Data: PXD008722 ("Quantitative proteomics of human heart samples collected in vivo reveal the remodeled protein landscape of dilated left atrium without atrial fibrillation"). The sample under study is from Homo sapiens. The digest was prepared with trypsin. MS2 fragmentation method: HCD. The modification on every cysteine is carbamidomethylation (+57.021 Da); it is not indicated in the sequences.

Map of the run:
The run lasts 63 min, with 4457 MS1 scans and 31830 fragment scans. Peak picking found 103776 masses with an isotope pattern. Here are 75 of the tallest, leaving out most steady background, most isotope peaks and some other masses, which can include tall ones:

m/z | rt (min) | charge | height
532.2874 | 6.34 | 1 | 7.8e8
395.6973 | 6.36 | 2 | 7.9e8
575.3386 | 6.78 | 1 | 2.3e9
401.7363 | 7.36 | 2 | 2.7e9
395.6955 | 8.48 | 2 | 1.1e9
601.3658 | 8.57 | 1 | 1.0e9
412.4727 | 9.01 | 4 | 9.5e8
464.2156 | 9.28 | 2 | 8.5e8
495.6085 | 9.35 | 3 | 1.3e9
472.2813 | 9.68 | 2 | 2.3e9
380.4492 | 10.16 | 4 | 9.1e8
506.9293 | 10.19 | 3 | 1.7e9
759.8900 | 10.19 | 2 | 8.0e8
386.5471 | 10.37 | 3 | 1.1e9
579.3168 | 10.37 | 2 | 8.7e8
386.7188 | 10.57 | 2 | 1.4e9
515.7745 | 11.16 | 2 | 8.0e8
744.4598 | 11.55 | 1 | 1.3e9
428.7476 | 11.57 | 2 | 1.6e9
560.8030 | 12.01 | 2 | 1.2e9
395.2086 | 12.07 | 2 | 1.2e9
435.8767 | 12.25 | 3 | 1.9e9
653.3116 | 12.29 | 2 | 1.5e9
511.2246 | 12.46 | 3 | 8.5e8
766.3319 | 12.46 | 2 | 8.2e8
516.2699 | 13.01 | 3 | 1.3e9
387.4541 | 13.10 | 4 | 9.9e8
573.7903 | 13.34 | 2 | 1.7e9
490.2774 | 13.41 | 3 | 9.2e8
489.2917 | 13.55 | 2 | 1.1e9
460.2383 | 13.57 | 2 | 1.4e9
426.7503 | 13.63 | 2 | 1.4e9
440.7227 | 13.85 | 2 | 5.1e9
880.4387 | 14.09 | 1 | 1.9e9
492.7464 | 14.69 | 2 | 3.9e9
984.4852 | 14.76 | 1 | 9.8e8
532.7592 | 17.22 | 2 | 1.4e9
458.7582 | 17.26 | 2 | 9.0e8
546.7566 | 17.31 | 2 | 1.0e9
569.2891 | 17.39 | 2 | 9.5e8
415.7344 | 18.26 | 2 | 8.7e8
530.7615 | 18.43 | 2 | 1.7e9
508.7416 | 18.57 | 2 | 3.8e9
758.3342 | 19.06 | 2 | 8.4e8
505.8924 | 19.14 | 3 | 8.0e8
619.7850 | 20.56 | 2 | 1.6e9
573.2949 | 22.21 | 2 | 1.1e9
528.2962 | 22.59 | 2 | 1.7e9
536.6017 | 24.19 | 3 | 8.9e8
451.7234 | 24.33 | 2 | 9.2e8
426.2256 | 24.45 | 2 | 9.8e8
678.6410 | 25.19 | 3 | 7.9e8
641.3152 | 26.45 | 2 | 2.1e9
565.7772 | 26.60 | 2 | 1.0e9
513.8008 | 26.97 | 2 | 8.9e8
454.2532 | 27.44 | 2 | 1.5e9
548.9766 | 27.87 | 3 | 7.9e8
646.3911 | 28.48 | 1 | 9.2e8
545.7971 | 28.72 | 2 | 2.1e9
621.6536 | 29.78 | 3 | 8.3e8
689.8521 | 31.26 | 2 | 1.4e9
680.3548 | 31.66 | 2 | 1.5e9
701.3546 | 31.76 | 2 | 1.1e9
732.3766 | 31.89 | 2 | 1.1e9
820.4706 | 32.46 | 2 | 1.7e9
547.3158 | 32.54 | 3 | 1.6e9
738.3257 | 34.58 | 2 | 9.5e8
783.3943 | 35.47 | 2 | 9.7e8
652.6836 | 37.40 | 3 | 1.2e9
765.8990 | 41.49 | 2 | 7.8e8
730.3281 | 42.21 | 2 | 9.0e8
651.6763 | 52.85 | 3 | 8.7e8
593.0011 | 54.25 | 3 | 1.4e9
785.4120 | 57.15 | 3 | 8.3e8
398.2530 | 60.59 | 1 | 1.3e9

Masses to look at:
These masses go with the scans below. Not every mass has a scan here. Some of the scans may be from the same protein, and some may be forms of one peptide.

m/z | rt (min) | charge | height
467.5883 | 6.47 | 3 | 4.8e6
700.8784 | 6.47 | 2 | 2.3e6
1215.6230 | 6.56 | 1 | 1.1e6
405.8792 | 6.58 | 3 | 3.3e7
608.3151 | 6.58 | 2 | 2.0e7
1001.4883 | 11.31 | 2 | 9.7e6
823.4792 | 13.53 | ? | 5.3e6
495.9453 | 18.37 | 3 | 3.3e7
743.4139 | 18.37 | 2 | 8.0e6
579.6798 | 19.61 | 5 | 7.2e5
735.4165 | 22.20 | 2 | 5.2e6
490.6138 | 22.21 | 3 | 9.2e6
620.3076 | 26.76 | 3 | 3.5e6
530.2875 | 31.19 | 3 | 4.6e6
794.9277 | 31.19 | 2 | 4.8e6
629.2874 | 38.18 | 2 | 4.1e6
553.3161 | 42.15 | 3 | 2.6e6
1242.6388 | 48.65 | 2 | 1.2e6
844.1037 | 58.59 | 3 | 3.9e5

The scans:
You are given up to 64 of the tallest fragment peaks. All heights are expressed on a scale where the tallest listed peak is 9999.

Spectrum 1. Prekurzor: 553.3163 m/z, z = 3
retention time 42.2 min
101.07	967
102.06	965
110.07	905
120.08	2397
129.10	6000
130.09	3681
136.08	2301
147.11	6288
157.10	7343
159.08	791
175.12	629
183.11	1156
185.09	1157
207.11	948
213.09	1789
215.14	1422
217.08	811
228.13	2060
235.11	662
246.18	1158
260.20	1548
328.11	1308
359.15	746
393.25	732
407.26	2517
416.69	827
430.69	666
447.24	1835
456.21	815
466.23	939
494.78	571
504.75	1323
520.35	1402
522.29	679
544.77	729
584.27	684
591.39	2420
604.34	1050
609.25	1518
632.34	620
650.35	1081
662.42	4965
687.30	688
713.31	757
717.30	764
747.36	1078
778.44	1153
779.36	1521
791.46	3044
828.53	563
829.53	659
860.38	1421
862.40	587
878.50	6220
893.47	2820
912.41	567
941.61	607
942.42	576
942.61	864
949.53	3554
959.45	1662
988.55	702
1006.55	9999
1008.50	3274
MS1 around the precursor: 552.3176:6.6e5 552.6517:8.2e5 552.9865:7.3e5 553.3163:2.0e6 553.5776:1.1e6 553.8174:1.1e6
Best candidate: unidentified

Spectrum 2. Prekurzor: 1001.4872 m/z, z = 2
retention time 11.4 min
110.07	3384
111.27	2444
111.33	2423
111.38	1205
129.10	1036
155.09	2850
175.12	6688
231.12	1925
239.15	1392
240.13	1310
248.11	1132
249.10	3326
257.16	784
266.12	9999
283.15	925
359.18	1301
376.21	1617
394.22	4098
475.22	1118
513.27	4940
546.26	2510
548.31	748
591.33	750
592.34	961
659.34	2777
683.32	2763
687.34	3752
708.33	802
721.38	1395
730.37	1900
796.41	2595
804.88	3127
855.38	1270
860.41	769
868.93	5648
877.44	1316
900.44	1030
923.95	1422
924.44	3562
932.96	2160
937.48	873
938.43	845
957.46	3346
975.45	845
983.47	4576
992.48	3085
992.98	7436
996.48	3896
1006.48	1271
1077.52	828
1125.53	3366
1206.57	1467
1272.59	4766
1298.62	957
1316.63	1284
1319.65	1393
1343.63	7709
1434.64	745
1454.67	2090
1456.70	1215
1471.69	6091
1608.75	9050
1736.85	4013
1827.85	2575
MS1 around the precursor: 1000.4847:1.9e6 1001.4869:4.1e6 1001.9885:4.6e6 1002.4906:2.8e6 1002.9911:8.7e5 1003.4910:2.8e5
Best candidate: HQKHQAFEAELHANADR
Reliability: 0.99
Protein: Spectrin alpha chain, non-erythrocytic 1 (SPTAN1, Q13813)
Peaks accounted for:
| m/z | ion |
|---|---|
| 266.12 | b2 |
| 1608.75 | y14 |
| 1343.63 | y12 |
| 992.98 | precursor-NH3++ |
| 175.12 | y1 |
| 1471.69 | y13 |
| 868.93 | y15++ |
| 513.27 | b4-H2O |
| 1272.59 | y11 |
| 394.22 | b3 |
| 1736.85 | y15 |
| 996.48 | y9 |
| 924.44 | y16-NH3++ |
| 110.07 | imm. H |
| 1125.53 | y10 |
| 249.10 | b2-NH3 |
| 804.88 | y14++ |
| 992.48 | precursor-H2O++ |
| 659.34 | b5 |
| 683.32 | y6 |
| 796.41 | y7 |
| 1827.85 | b16 |
| 546.26 | y5 |
| 932.96 | y16++ |
| 1454.67 | y13-NH3 |
| 730.37 | b6 |
| 376.21 | b3-H2O |
| 1206.57 | b10 |
| 923.95 | y16-H2O++ |
| 1319.65 | b11 |
| 877.44 | b7 |
| 1006.48 | b8 |
| 1456.70 | b12 |
| 248.11 | b2-H2O |
| 475.22 | y4 |
| 1077.52 | b9 |
| 257.16 | internal-QK |
| 860.41 | b7-NH3 |

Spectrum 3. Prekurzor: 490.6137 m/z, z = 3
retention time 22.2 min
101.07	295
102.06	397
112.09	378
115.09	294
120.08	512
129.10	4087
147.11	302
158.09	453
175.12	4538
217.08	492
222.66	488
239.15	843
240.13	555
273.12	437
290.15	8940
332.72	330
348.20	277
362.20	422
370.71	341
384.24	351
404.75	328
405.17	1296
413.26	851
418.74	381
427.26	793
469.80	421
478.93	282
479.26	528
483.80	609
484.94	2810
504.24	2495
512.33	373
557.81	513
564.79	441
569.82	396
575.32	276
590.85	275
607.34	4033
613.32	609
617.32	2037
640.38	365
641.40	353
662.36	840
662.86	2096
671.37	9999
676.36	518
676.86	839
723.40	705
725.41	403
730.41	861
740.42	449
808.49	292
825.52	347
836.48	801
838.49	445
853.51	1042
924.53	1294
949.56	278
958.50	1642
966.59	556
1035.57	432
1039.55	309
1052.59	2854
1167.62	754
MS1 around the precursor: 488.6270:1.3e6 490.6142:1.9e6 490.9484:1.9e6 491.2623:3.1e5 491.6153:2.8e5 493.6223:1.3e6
Best candidate: KQVRPMLLVDDR
Reliability: 0.99
Protein: Haloacid dehalogenase-like hydrolase domain-containing protein 2 (HDHD2, Q9H0R4)
Peaks accounted for:
| m/z | ion |
|---|---|
| 671.37 | y11++ |
| 290.15 | y2 |
| 175.12 | y1 |
| 607.34 | y10++ |
| 484.94 | precursor-NH3+++ |
| 504.24 | y4 |
| 662.86 | y11-NH3++ |
| 617.32 | y5 |
| 958.50 | y8 |
| 405.17 | y3 |
| 853.51 | b7 |
| 730.41 | y6 |
| 239.15 | b2-H2O |
| 662.36 | y11-H2O++ |
| 836.48 | b7-NH3 |
| 427.26 | b7++ |
| 723.40 | b6-NH3 |
| 483.80 | b8++ |
| 966.59 | b8 |
| 240.13 | b2-NH3 |
| 557.81 | y9++ |
| 120.08 | b2-H2O++ |
| 158.09 | y1-NH3 |
| 740.42 | b6 |
| 273.12 | y2-NH3 |
| 362.20 | b6-NH3++ |
| 418.74 | b7-NH3++ |
| 112.09 | imm. R-NH3 |
| 512.33 | b4 |
| 384.24 | internal-QVR |
| 370.71 | b6++ |
| 101.07 | imm. Q |
| 949.56 | b8-NH3 |
| 590.85 | b10++ |

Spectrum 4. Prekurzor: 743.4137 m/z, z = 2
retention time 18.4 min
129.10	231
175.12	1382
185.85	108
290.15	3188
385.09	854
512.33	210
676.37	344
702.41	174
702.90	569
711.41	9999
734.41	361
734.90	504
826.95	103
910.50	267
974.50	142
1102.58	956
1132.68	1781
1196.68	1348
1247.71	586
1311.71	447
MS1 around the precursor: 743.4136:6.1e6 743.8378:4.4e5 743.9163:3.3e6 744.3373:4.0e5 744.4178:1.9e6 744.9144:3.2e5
Compared with scan 3, this peptide measures about 15.99 Da heavier. Shared peaks include scan 3's b4, y1 and y2. Shifted by that mass: that scan's y8 to 974.50.
Best candidate: KQVRPM[Oxidation]LLVDDR
Reliability: 0.90
Protein: Haloacid dehalogenase-like hydrolase domain-containing protein 2 (HDHD2, Q9H0R4)
Peaks accounted for:
| m/z | ion |
|---|---|
| 711.41 | precursor-CH4SO++ |
| 290.15 | y2 |
| 1132.68 | b10-CH4SO |
| 175.12 | y1 |
| 1196.68 | b10 |
| 1247.71 | b11-CH4SO |
| 734.90 | precursor-NH3++ |
| 1311.71 | b11 |
| 734.41 | precursor-H2O++ |
| 910.50 | y8-CH4SO |
| 512.33 | b4 |
| 974.50 | y8 |

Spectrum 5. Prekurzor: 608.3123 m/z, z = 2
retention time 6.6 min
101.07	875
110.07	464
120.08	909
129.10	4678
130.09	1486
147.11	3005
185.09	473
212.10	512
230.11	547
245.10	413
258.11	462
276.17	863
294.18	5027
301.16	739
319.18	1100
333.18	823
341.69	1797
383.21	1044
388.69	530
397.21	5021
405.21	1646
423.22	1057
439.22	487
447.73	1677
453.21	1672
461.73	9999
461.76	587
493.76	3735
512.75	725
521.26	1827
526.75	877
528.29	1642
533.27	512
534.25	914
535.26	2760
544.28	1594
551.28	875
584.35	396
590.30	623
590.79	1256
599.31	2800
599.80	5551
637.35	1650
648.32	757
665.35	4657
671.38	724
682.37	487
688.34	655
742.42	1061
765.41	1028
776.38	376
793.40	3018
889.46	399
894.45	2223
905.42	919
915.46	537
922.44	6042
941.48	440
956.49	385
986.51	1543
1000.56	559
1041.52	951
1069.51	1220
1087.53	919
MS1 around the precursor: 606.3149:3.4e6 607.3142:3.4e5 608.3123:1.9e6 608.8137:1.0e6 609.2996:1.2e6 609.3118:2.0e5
Best candidate: SGRLNHQEFK
Reliability: 0.90
Protein: Spectrin alpha chain, non-erythrocytic 1 (SPTAN1, Q13813)
Peaks accounted for:
| m/z | ion |
|---|---|
| 461.73 | b8++ |
| 922.44 | b8 |
| 599.80 | precursor-NH3++ |
| 294.18 | y2 |
| 397.21 | b7++ |
| 129.10 | y1-H2O |
| 665.35 | b6 |
| 793.40 | b7 |
| 147.11 | y1 |
| 599.31 | precursor-H2O++ |
| 535.26 | b9++ |
| 894.45 | a8 |
| 453.21 | b8-NH3++ |
| 637.35 | a6 |
| 405.21 | y3-H2O |
| 528.29 | b5 |
| 130.09 | y1-NH3 |
| 1069.51 | b9 |
| 423.22 | y3 |
| 765.41 | a7 |
| 1041.52 | a9 |
| 905.42 | b8-NH3 |
| 534.25 | y4-NH3 |
| 120.08 | imm. F |
| 526.75 | b9-NH3++ |
| 551.28 | y4 |
| 101.07 | imm. Q |
| 276.17 | y2-H2O |
| 333.18 | b6++ |
| 648.32 | b6-NH3 |
| 301.16 | b3 |
| 688.34 | y5 |
| 230.11 | internal-QE-CO |
| 915.46 | y7 |
| 388.69 | b7-NH3++ |
| 533.27 | y4-H2O |
| 110.07 | imm. H |
| 258.11 | internal-QE |
| 776.38 | b7-NH3 |

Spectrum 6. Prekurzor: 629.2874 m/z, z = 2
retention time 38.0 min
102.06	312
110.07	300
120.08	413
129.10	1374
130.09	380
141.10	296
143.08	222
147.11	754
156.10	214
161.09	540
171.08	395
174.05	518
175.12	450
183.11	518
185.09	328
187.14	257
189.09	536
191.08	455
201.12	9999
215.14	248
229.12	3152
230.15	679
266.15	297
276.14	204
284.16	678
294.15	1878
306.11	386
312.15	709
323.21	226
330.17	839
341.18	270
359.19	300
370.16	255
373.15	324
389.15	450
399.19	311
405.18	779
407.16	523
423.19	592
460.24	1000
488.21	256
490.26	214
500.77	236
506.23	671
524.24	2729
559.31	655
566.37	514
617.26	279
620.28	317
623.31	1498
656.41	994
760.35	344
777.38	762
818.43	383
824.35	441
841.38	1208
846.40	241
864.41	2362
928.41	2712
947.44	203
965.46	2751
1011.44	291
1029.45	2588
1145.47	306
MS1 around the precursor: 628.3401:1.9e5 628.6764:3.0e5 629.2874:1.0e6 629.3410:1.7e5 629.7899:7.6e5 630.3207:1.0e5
Best candidate: DLTSW[Dioxidation]VTEM[Oxidation]K
Reliability: 0.90
Protein: Spectrin alpha chain, non-erythrocytic 1 (SPTAN1, Q13813)
Peaks accounted for:
| m/z | ion |
|---|---|
| 201.12 | a2 |
| 229.12 | b2 |
| 965.46 | y8-CH4SO |
| 524.24 | y4 |
| 928.41 | y7 |
| 1029.45 | y8 |
| 864.41 | y7-CH4SO |
| 294.15 | y2 |
| 623.31 | y5 |
| 129.10 | y1-H2O |
| 841.38 | y6 |
| 460.24 | y4-CH4SO |
| 330.17 | b3 |
| 405.18 | y3-H2O |
| 777.38 | y6-CH4SO |
| 147.11 | y1 |
| 312.15 | y5++ |
| 230.15 | y2-CH4SO |
| 506.23 | y4-H2O |
| 559.31 | y5-CH4SO |
| 423.19 | y3 |
| 161.09 | internal-TS-CO |
| 189.09 | internal-TS |
| 407.16 | internal-TSW[Dioxidation] |
| 389.15 | internal-TSW[Dioxidation]-H2O |
| 824.35 | y6-NH3 |
| 171.08 | internal-TS-H2O |
| 306.11 | internal-SW[Dioxidation] |
| 130.09 | y1-NH3 |
| 620.28 | precursor-H2O++ |
| 102.06 | imm. E |
| 399.19 | b4-H2O |
| 359.19 | y3-CH4SO |
| 1011.44 | y8-H2O |
| 617.26 | b5-H2O |
| 187.14 | internal-LT-CO |
| 215.14 | internal-LT |
| 276.14 | y2-H2O |

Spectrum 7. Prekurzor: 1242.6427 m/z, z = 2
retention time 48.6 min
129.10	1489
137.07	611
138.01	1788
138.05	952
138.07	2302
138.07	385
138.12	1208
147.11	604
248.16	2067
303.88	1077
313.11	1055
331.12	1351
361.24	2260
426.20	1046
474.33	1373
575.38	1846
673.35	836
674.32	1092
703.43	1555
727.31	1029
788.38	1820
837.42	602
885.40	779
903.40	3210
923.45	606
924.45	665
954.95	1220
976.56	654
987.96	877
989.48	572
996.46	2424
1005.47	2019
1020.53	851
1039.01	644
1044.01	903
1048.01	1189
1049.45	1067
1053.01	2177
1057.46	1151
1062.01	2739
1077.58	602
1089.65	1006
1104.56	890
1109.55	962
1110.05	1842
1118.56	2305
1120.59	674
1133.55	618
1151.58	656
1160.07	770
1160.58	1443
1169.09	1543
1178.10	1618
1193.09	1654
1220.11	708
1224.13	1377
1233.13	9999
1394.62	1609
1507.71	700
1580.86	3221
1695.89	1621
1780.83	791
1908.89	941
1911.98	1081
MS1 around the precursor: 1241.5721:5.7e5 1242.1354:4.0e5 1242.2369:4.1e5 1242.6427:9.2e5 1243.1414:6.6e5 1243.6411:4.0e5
Best candidate: ENSLKTDDYGRDLSSVQTLLTK picked at isotope +1
Reliability: 0.99
Protein: Spectrin alpha chain, non-erythrocytic 1 (SPTAN1, Q13813)
Peaks accounted for:
| m/z | ion |
|---|---|
| 1233.13 | precursor-H2O++ |
| 1580.86 | y14 |
| 903.40 | b8 |
| 1062.01 | b19++ |
| 996.46 | b18-H2O++ |
| 1118.56 | b20++ |
| 361.24 | y3 |
| 1053.01 | b19-H2O++ |
| 248.16 | y2 |
| 1005.47 | b18++ |
| 575.38 | y5 |
| 1110.05 | b20-NH3++ |
| 788.38 | b7 |
| 1695.89 | y15 |
| 1394.62 | b12 |
| 703.43 | y6 |
| 1169.09 | b21++ |
| 129.10 | y1-H2O |
| 1160.58 | b21-H2O++ 13C |
| 474.33 | y4 |
| 331.12 | b3 |
| 954.95 | b17++ |
| 1911.98 | y17 |
| 313.11 | b3-H2O |
| 426.20 | b4-H2O |
| 1089.65 | y10 |
| 1109.55 | b20-H2O++ |
| 1908.89 | b17 |
| 1020.53 | y18++ |
| 673.35 | b6 |
| 1780.83 | b16 |
| 885.40 | b8-H2O |
| 1160.07 | b21-H2O++ |
| 1507.71 | b13 |
| 1120.59 | y20++ |
| 976.56 | y9 |
| 147.11 | y1 |

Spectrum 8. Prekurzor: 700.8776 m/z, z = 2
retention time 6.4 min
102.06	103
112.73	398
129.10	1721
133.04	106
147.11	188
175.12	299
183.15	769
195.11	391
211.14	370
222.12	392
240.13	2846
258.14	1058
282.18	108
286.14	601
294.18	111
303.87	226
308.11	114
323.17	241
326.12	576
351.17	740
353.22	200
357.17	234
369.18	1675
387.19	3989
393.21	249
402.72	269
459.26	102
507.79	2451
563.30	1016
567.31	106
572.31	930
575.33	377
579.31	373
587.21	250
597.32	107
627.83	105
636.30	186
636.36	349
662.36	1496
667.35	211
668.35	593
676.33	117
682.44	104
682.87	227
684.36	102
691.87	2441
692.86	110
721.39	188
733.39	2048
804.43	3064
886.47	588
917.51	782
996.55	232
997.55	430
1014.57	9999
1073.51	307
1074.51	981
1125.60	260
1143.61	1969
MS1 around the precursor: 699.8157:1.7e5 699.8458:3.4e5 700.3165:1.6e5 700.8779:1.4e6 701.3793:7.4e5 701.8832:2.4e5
Best candidate: EKEPIAASTNRGK
Reliability: 0.99
Protein: Spectrin alpha chain, non-erythrocytic 1 (SPTAN1, Q13813)
Peaks accounted for:
| m/z | ion |
|---|---|
| 1014.57 | y10 |
| 387.19 | b3 |
| 804.43 | y8 |
| 240.13 | b2-H2O |
| 507.79 | y10++ |
| 691.87 | precursor-H2O++ |
| 733.39 | y7 |
| 1143.61 | y11 |
| 129.10 | y1-H2O |
| 369.18 | b3-H2O |
| 662.36 | y6 |
| 258.14 | b2 |
| 563.30 | y11-H2O++ |
| 572.31 | y11++ |
| 917.51 | y9 |
| 183.15 | internal-PI-CO |
| 997.55 | y10-NH3 |
| 575.33 | y5 |
| 579.31 | b5-H2O |
| 211.14 | internal-PI |
| 402.72 | y8++ |
| 1125.60 | y11-H2O |
| 323.17 | y6-NH3++ |
| 996.55 | y10-H2O |
| 353.22 | internal-PIAA |
| 147.11 | y1 |
| 721.39 | b7-H2O |
| 282.18 | internal-PIA |
| 597.32 | b5 |
| 627.83 | b12++ |
| 102.06 | a1 |
| 459.26 | y9++ |

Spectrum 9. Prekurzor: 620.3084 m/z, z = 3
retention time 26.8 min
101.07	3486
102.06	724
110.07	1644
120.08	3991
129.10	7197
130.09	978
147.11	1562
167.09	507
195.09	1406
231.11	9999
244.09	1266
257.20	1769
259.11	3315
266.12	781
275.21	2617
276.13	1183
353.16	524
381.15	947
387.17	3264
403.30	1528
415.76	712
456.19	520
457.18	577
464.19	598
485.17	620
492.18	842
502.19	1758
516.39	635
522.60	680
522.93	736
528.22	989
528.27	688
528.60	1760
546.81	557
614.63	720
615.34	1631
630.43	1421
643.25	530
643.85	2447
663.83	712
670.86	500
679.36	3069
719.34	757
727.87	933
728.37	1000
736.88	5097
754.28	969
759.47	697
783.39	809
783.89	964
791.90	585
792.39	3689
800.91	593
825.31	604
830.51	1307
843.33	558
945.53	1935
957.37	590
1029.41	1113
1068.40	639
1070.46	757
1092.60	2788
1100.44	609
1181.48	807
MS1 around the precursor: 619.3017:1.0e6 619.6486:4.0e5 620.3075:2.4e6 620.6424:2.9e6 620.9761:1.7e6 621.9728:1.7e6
Best candidate: [Gln->pyro-Glu]-QFQDAGHFDAENIKKK
Reliability: 0.99
Protein: Spectrin alpha chain, non-erythrocytic 1 (SPTAN1, Q13813)
Peaks accounted for:
| m/z | ion |
|---|---|
| 231.11 | a2 |
| 129.10 | y1-H2O |
| 736.88 | y13++ |
| 120.08 | imm. F |
| 792.39 | y14-NH3++ |
| 101.07 | imm. Q |
| 259.11 | b2 |
| 387.17 | b3 |
| 679.36 | y12++ |
| 1092.60 | y9 |
| 275.21 | y2 |
| 643.85 | y11++ |
| 945.53 | y8 |
| 257.20 | y2-H2O |
| 502.19 | b4 |
| 110.07 | imm. H |
| 615.34 | y10++ |
| 147.11 | y1 |
| 403.30 | y3 |
| 630.43 | y5 |
| 195.09 | internal-GH |
| 830.51 | y7 |
| 244.09 | internal-QD |
| 276.13 | internal-FQ |
| 1029.41 | b9 |
| 728.37 | y13-NH3++ |
| 130.09 | y1-NH3 |
| 381.15 | internal-DAGH |
| 727.87 | y13-H2O++ |
| 266.12 | internal-AGH |
| 102.06 | imm. E |
| 614.63 | precursor-NH3+++ |
| 415.76 | y7++ |
| 759.47 | y6 |
| 516.39 | y4 |
| 485.17 | b4-NH3 |
| 1100.44 | b10 |
| 800.91 | y14++ |
| 791.90 | y14-H2O++ |
| 457.18 | internal-GHFD |
| 546.81 | y9++ |
| 167.09 | internal-GH-CO |

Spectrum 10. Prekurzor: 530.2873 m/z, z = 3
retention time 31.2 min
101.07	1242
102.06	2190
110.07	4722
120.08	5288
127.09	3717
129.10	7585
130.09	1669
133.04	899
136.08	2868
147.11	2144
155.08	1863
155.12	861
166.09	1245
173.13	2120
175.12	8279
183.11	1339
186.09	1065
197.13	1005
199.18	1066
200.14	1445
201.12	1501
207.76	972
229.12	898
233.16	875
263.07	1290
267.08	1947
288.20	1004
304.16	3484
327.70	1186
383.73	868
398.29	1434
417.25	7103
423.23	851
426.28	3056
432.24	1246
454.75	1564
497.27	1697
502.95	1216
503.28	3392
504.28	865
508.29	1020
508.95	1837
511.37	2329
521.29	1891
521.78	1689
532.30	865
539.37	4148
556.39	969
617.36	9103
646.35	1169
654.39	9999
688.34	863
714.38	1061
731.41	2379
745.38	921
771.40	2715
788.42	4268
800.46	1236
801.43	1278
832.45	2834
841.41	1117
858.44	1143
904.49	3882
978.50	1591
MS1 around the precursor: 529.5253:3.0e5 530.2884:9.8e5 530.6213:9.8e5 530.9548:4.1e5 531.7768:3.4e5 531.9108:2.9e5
Best candidate: IRGVIDM[Oxidation]GNSLIER
Reliability: 0.99
Protein: Spectrin alpha chain, non-erythrocytic 1 (SPTAN1, Q13813)
Peaks accounted for:
| m/z | ion |
|---|---|
| 654.39 | b6 |
| 617.36 | y5 |
| 175.12 | y1 |
| 417.25 | y3 |
| 788.42 | y7 |
| 539.37 | b5 |
| 127.09 | b2-NH3++ |
| 304.16 | y2 |
| 426.28 | b4 |
| 771.40 | y7-NH3 |
| 731.41 | y6 |
| 511.37 | a5 |
| 102.06 | imm. E |
| 173.13 | internal-SL-CO |
| 508.95 | precursor-CH4SO+++ |
| 201.12 | internal-SL |
| 398.29 | a4 |
| 183.11 | internal-SL-H2O |
| 263.07 | internal-DM[Oxidation] |
| 801.43 | b7 |
| 327.70 | b6++ |
| 858.44 | b8 |
| 714.38 | y6-NH3 |
| 229.12 | internal-ID |

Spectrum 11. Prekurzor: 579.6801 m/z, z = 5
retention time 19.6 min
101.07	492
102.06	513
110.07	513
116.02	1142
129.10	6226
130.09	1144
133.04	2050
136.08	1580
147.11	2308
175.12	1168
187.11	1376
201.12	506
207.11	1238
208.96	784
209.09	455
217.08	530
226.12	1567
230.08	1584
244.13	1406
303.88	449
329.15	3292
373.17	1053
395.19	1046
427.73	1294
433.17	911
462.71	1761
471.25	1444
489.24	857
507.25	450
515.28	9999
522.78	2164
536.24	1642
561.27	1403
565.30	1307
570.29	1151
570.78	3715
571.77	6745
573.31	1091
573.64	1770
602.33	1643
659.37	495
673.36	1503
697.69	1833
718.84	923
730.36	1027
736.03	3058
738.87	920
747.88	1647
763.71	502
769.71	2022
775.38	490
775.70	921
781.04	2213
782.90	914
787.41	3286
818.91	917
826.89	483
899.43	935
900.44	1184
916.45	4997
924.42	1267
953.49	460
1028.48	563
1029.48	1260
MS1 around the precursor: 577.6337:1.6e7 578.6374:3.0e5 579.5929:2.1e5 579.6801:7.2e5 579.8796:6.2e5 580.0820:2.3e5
Best candidate: VNDVCTN[Deamidated]GQDLIKKNNHHEENISSK
Reliability: 0.75
Protein: Spectrin alpha chain, non-erythrocytic 1 (SPTAN1, Q13813), if the peptide is right
Peaks accounted for:
| m/z | ion |
|---|---|
| 129.10 | y1-H2O |
| 329.15 | b3 |
| 736.03 | y19+++ |
| 147.11 | y1 |
| 133.04 | imm. C(cam) |
| 769.71 | y20+++ |
| 697.69 | y18+++ |
| 130.09 | y1-NH3 |
| 899.43 | b16-NH3++ |
| 718.84 | y12++ |
| 782.90 | y13++ |
| 110.07 | imm. H |
| 102.06 | imm. E |
| 101.07 | imm. Q |
| 953.49 | y16++ |

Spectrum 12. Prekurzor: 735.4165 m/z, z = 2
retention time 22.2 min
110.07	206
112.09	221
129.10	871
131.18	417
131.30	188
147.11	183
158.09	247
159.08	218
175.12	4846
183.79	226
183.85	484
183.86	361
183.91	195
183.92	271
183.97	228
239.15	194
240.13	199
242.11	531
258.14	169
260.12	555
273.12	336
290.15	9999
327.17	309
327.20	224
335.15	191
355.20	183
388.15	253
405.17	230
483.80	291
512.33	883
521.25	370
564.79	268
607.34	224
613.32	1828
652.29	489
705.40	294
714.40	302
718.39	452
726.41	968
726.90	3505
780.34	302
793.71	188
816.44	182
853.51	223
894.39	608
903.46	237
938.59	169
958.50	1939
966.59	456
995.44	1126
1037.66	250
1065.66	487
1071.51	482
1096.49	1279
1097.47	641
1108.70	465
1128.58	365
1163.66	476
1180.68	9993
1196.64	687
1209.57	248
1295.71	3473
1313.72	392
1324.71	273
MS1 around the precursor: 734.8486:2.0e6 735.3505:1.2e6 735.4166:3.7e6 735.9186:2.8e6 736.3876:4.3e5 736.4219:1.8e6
The same neutral mass as scan 3, in a different charge state and at about the same time. The peaks in common include scan 3's b7, b8, b8++, y1, y2, y3, y8 and y10++.
Best candidate: KQVRPMLLVDDR
Reliability: 0.99
Protein: Haloacid dehalogenase-like hydrolase domain-containing protein 2 (HDHD2, Q9H0R4)
Peaks accounted for:
| m/z | ion |
|---|---|
| 290.15 | y2 |
| 1180.68 | b10 |
| 175.12 | y1 |
| 726.90 | precursor-NH3++ |
| 1295.71 | b11 |
| 958.50 | y8 |
| 726.41 | precursor-H2O++ |
| 512.33 | b4 |
| 1196.64 | y10-NH3 |
| 1065.66 | b9 |
| 1163.66 | b10-NH3 |
| 966.59 | b8 |
| 273.12 | y2-NH3 |
| 483.80 | b8++ |
| 1324.71 | y11-NH3 |
| 388.15 | y3-NH3 |
| 1037.66 | a9 |
| 158.09 | y1-NH3 |
| 405.17 | y3 |
| 607.34 | y10++ |
| 853.51 | b7 |
| 112.09 | imm. R-NH3 |
| 240.13 | b2-NH3 |
| 239.15 | b2-H2O |
| 938.59 | a8 |
Probable second peptide in the scan: TGTLTTNQMSVCR [z=2] - b2 159.08, b3 260.12, y2 335.15, y4 521.25, y5 652.29, y7 894.39, y8 995.44, y9 1096.49, y10 1209.57

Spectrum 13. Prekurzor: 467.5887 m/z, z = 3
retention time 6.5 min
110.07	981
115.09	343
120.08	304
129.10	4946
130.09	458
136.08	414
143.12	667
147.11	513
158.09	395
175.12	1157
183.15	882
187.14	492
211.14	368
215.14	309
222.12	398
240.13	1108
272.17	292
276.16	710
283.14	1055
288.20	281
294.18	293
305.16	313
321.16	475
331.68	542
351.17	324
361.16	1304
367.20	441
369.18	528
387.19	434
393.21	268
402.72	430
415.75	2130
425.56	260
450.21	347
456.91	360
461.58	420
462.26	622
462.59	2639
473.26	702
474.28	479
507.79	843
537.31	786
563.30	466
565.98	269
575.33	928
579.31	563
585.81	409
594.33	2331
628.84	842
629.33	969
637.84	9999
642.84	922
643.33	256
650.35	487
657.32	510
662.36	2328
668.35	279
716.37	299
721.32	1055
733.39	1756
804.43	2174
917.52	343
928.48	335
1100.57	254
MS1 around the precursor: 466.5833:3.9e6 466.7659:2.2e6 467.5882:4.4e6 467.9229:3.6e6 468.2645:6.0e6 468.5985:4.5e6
Same neutral mass as scan 8, in a different charge state and at about the same time. Shared peaks include scan 8's y1, y5, y6, y7, y8, y8++, y9 and y10++.
Best candidate: EKEPIAASTNRGK
Reliability: 0.99
Protein: Spectrin alpha chain, non-erythrocytic 1 (SPTAN1, Q13813)
Peaks accounted for:
| m/z | ion |
|---|---|
| 129.10 | y1-H2O |
| 662.36 | y6 |
| 804.43 | y8 |
| 733.39 | y7 |
| 240.13 | b2-H2O |
| 575.33 | y5 |
| 507.79 | y10++ |
| 579.31 | b5-H2O |
| 331.68 | y6++ |
| 369.18 | b3-H2O |
| 147.11 | y1 |
| 650.35 | b6-H2O |
| 474.28 | y4 |
| 563.30 | y11-H2O++ |
| 130.09 | y1-NH3 |
| 367.20 | y7++ |
| 387.19 | b3 |
| 402.72 | y8++ |
| 461.58 | precursor-H2O+++ |
| 917.52 | y9 |
| 716.37 | y7-NH3 |

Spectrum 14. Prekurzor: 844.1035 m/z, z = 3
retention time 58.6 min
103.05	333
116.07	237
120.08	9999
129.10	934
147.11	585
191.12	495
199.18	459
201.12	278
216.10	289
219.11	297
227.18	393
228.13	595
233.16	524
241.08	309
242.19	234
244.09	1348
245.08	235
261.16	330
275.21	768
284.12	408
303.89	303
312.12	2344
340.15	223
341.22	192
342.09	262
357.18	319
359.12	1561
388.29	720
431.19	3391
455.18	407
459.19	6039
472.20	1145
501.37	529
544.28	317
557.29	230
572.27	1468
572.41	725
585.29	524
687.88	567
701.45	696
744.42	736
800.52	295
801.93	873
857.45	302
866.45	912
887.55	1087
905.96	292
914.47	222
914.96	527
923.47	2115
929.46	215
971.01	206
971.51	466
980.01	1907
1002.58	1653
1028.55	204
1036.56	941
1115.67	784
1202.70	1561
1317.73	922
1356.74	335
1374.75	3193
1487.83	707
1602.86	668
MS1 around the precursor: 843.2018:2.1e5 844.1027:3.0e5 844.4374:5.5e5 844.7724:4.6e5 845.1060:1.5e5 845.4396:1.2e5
Best candidate: [Gln->pyro-Glu]-QEAFLLNEDLGDSLDSVEALLKK
Reliability: 0.99
Protein: Spectrin alpha chain, non-erythrocytic 1 (SPTAN1, Q13813)
Peaks accounted for:
| m/z | ion |
|---|---|
| 120.08 | imm. F |
| 459.19 | b4 |
| 431.19 | a4 |
| 1374.75 | y13 |
| 312.12 | b3 |
| 923.47 | y17++ |
| 980.01 | y18++ |
| 1002.58 | y9 |
| 359.12 | internal-NED |
| 1202.70 | y11 |
| 572.27 | b5 |
| 244.09 | internal-NE |
| 472.20 | internal-LNED |
| 887.55 | y8 |
| 1036.56 | y19++ |
| 129.10 | y1-H2O |
| 1317.73 | y12 |
| 866.45 | y16++ |
| 801.93 | y15++ |
| 1115.67 | y10 |
| 275.21 | y2 |
| 744.42 | y14++ |
| 572.41 | y5 |
| 388.29 | y3 |
| 1487.83 | y14 |
| 701.45 | y6 |
| 1602.86 | y15 |
| 228.13 | internal-LN |
| 147.11 | y1 |
| 687.88 | y13++ |
| 501.37 | y4 |
| 914.96 | y17-NH3++ |
| 233.16 | internal-FL-CO |
| 191.12 | internal-AF-CO |
| 971.51 | y18-NH3++ |
| 199.18 | internal-LL-CO |
| 284.12 | a3 |
| 227.18 | internal-LL |
| 1356.74 | y13-H2O |
| 261.16 | internal-FL |
| 357.18 | internal-LNE |
| 544.28 | a5 |
| 241.08 | b2 |
| 857.45 | y16-H2O++ |
| 219.11 | internal-AF |
| 800.52 | y7 |
| 216.10 | internal-NE-CO |
| 201.12 | internal-SL |
| 245.08 | internal-ED |
| 242.19 | internal-LK |
| 914.47 | y17-H2O++ |
| 971.01 | y18-H2O++ |
| 341.22 | internal-LLN |

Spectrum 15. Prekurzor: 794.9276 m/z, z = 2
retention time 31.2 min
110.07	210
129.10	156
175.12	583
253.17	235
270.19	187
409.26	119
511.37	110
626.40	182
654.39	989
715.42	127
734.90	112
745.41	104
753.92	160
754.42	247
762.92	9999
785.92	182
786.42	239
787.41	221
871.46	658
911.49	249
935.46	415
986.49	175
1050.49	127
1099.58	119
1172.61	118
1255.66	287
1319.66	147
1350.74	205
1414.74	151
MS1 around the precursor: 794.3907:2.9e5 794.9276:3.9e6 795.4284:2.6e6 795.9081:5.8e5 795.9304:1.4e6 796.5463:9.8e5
Best candidate: IRGVIDM[Oxidation]GNSLIER
Reliability: 0.90
Protein: Spectrin alpha chain, non-erythrocytic 1 (SPTAN1, Q13813)
Peaks accounted for:
| m/z | ion |
|---|---|
| 762.92 | precursor-CH4SO++ |
| 654.39 | b6 |
| 871.46 | y8-CH4SO |
| 175.12 | y1 |
| 935.46 | y8 |
| 1255.66 | y12-CH4SO |
| 786.42 | precursor-H2O++ 13C |
| 253.17 | b2-NH3 |
| 1350.74 | b13-CH4SO |
| 270.19 | b2 |
| 626.40 | a6 |
| 785.92 | precursor-H2O++ |
| 986.49 | y9-CH4SO |
| 1414.74 | b13 |
| 1319.66 | y12 |
| 1050.49 | y9 |
| 1099.58 | y10-CH4SO |
| 409.26 | b4-NH3 |
| 1172.61 | b11 |

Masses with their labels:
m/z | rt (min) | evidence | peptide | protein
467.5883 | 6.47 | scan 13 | EKEPIAASTNRGK | SPTAN1
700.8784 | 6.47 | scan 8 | EKEPIAASTNRGK | SPTAN1
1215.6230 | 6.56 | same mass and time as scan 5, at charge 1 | SGRLNHQEFK | SPTAN1
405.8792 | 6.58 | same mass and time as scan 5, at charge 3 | SGRLNHQEFK | SPTAN1
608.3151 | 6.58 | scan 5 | SGRLNHQEFK | SPTAN1
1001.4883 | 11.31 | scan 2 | HQKHQAFEAELHANADR | SPTAN1
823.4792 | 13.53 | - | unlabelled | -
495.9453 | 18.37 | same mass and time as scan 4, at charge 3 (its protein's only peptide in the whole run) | KQVRPM[Oxidation]LLVDDR | HDHD2 (rests on one peptide)
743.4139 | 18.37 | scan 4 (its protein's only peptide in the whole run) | KQVRPM[Oxidation]LLVDDR | HDHD2 (rests on one peptide)
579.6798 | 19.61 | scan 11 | VNDVCTN[Deamidated]GQDLIKKNNHHEENISSK (uncertain) | SPTAN1, if the peptide is right
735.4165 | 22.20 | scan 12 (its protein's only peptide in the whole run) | KQVRPMLLVDDR | HDHD2 (rests on one peptide)
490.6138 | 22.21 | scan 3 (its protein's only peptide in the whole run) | KQVRPMLLVDDR | HDHD2 (rests on one peptide)
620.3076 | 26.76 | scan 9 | [Gln->pyro-Glu]-QFQDAGHFDAENIKKK | SPTAN1
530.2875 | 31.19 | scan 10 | IRGVIDM[Oxidation]GNSLIER | SPTAN1
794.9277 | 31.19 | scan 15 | IRGVIDM[Oxidation]GNSLIER | SPTAN1
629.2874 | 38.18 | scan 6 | DLTSW[Dioxidation]VTEM[Oxidation]K | SPTAN1
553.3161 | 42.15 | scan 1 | unlabelled | -
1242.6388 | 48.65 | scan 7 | ENSLKTDDYGRDLSSVQTLLTK picked at isotope +1 | SPTAN1
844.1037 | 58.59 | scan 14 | [Gln->pyro-Glu]-QEAFLLNEDLGDSLDSVEALLKK | SPTAN1

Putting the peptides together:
- Scans 2, 5, 6, 7, 8, 9, 10, 13, 14 and 15: 8 peptides of Spectrin alpha chain, non-erythrocytic 1 (SPTAN1, Q13813). These scans cover residues 372-381, 486-508, 743-758, 802-814, 1589-1619, 1996-2017 and 2340-2349 of its 2472 residues. Scan 11 may belong here too.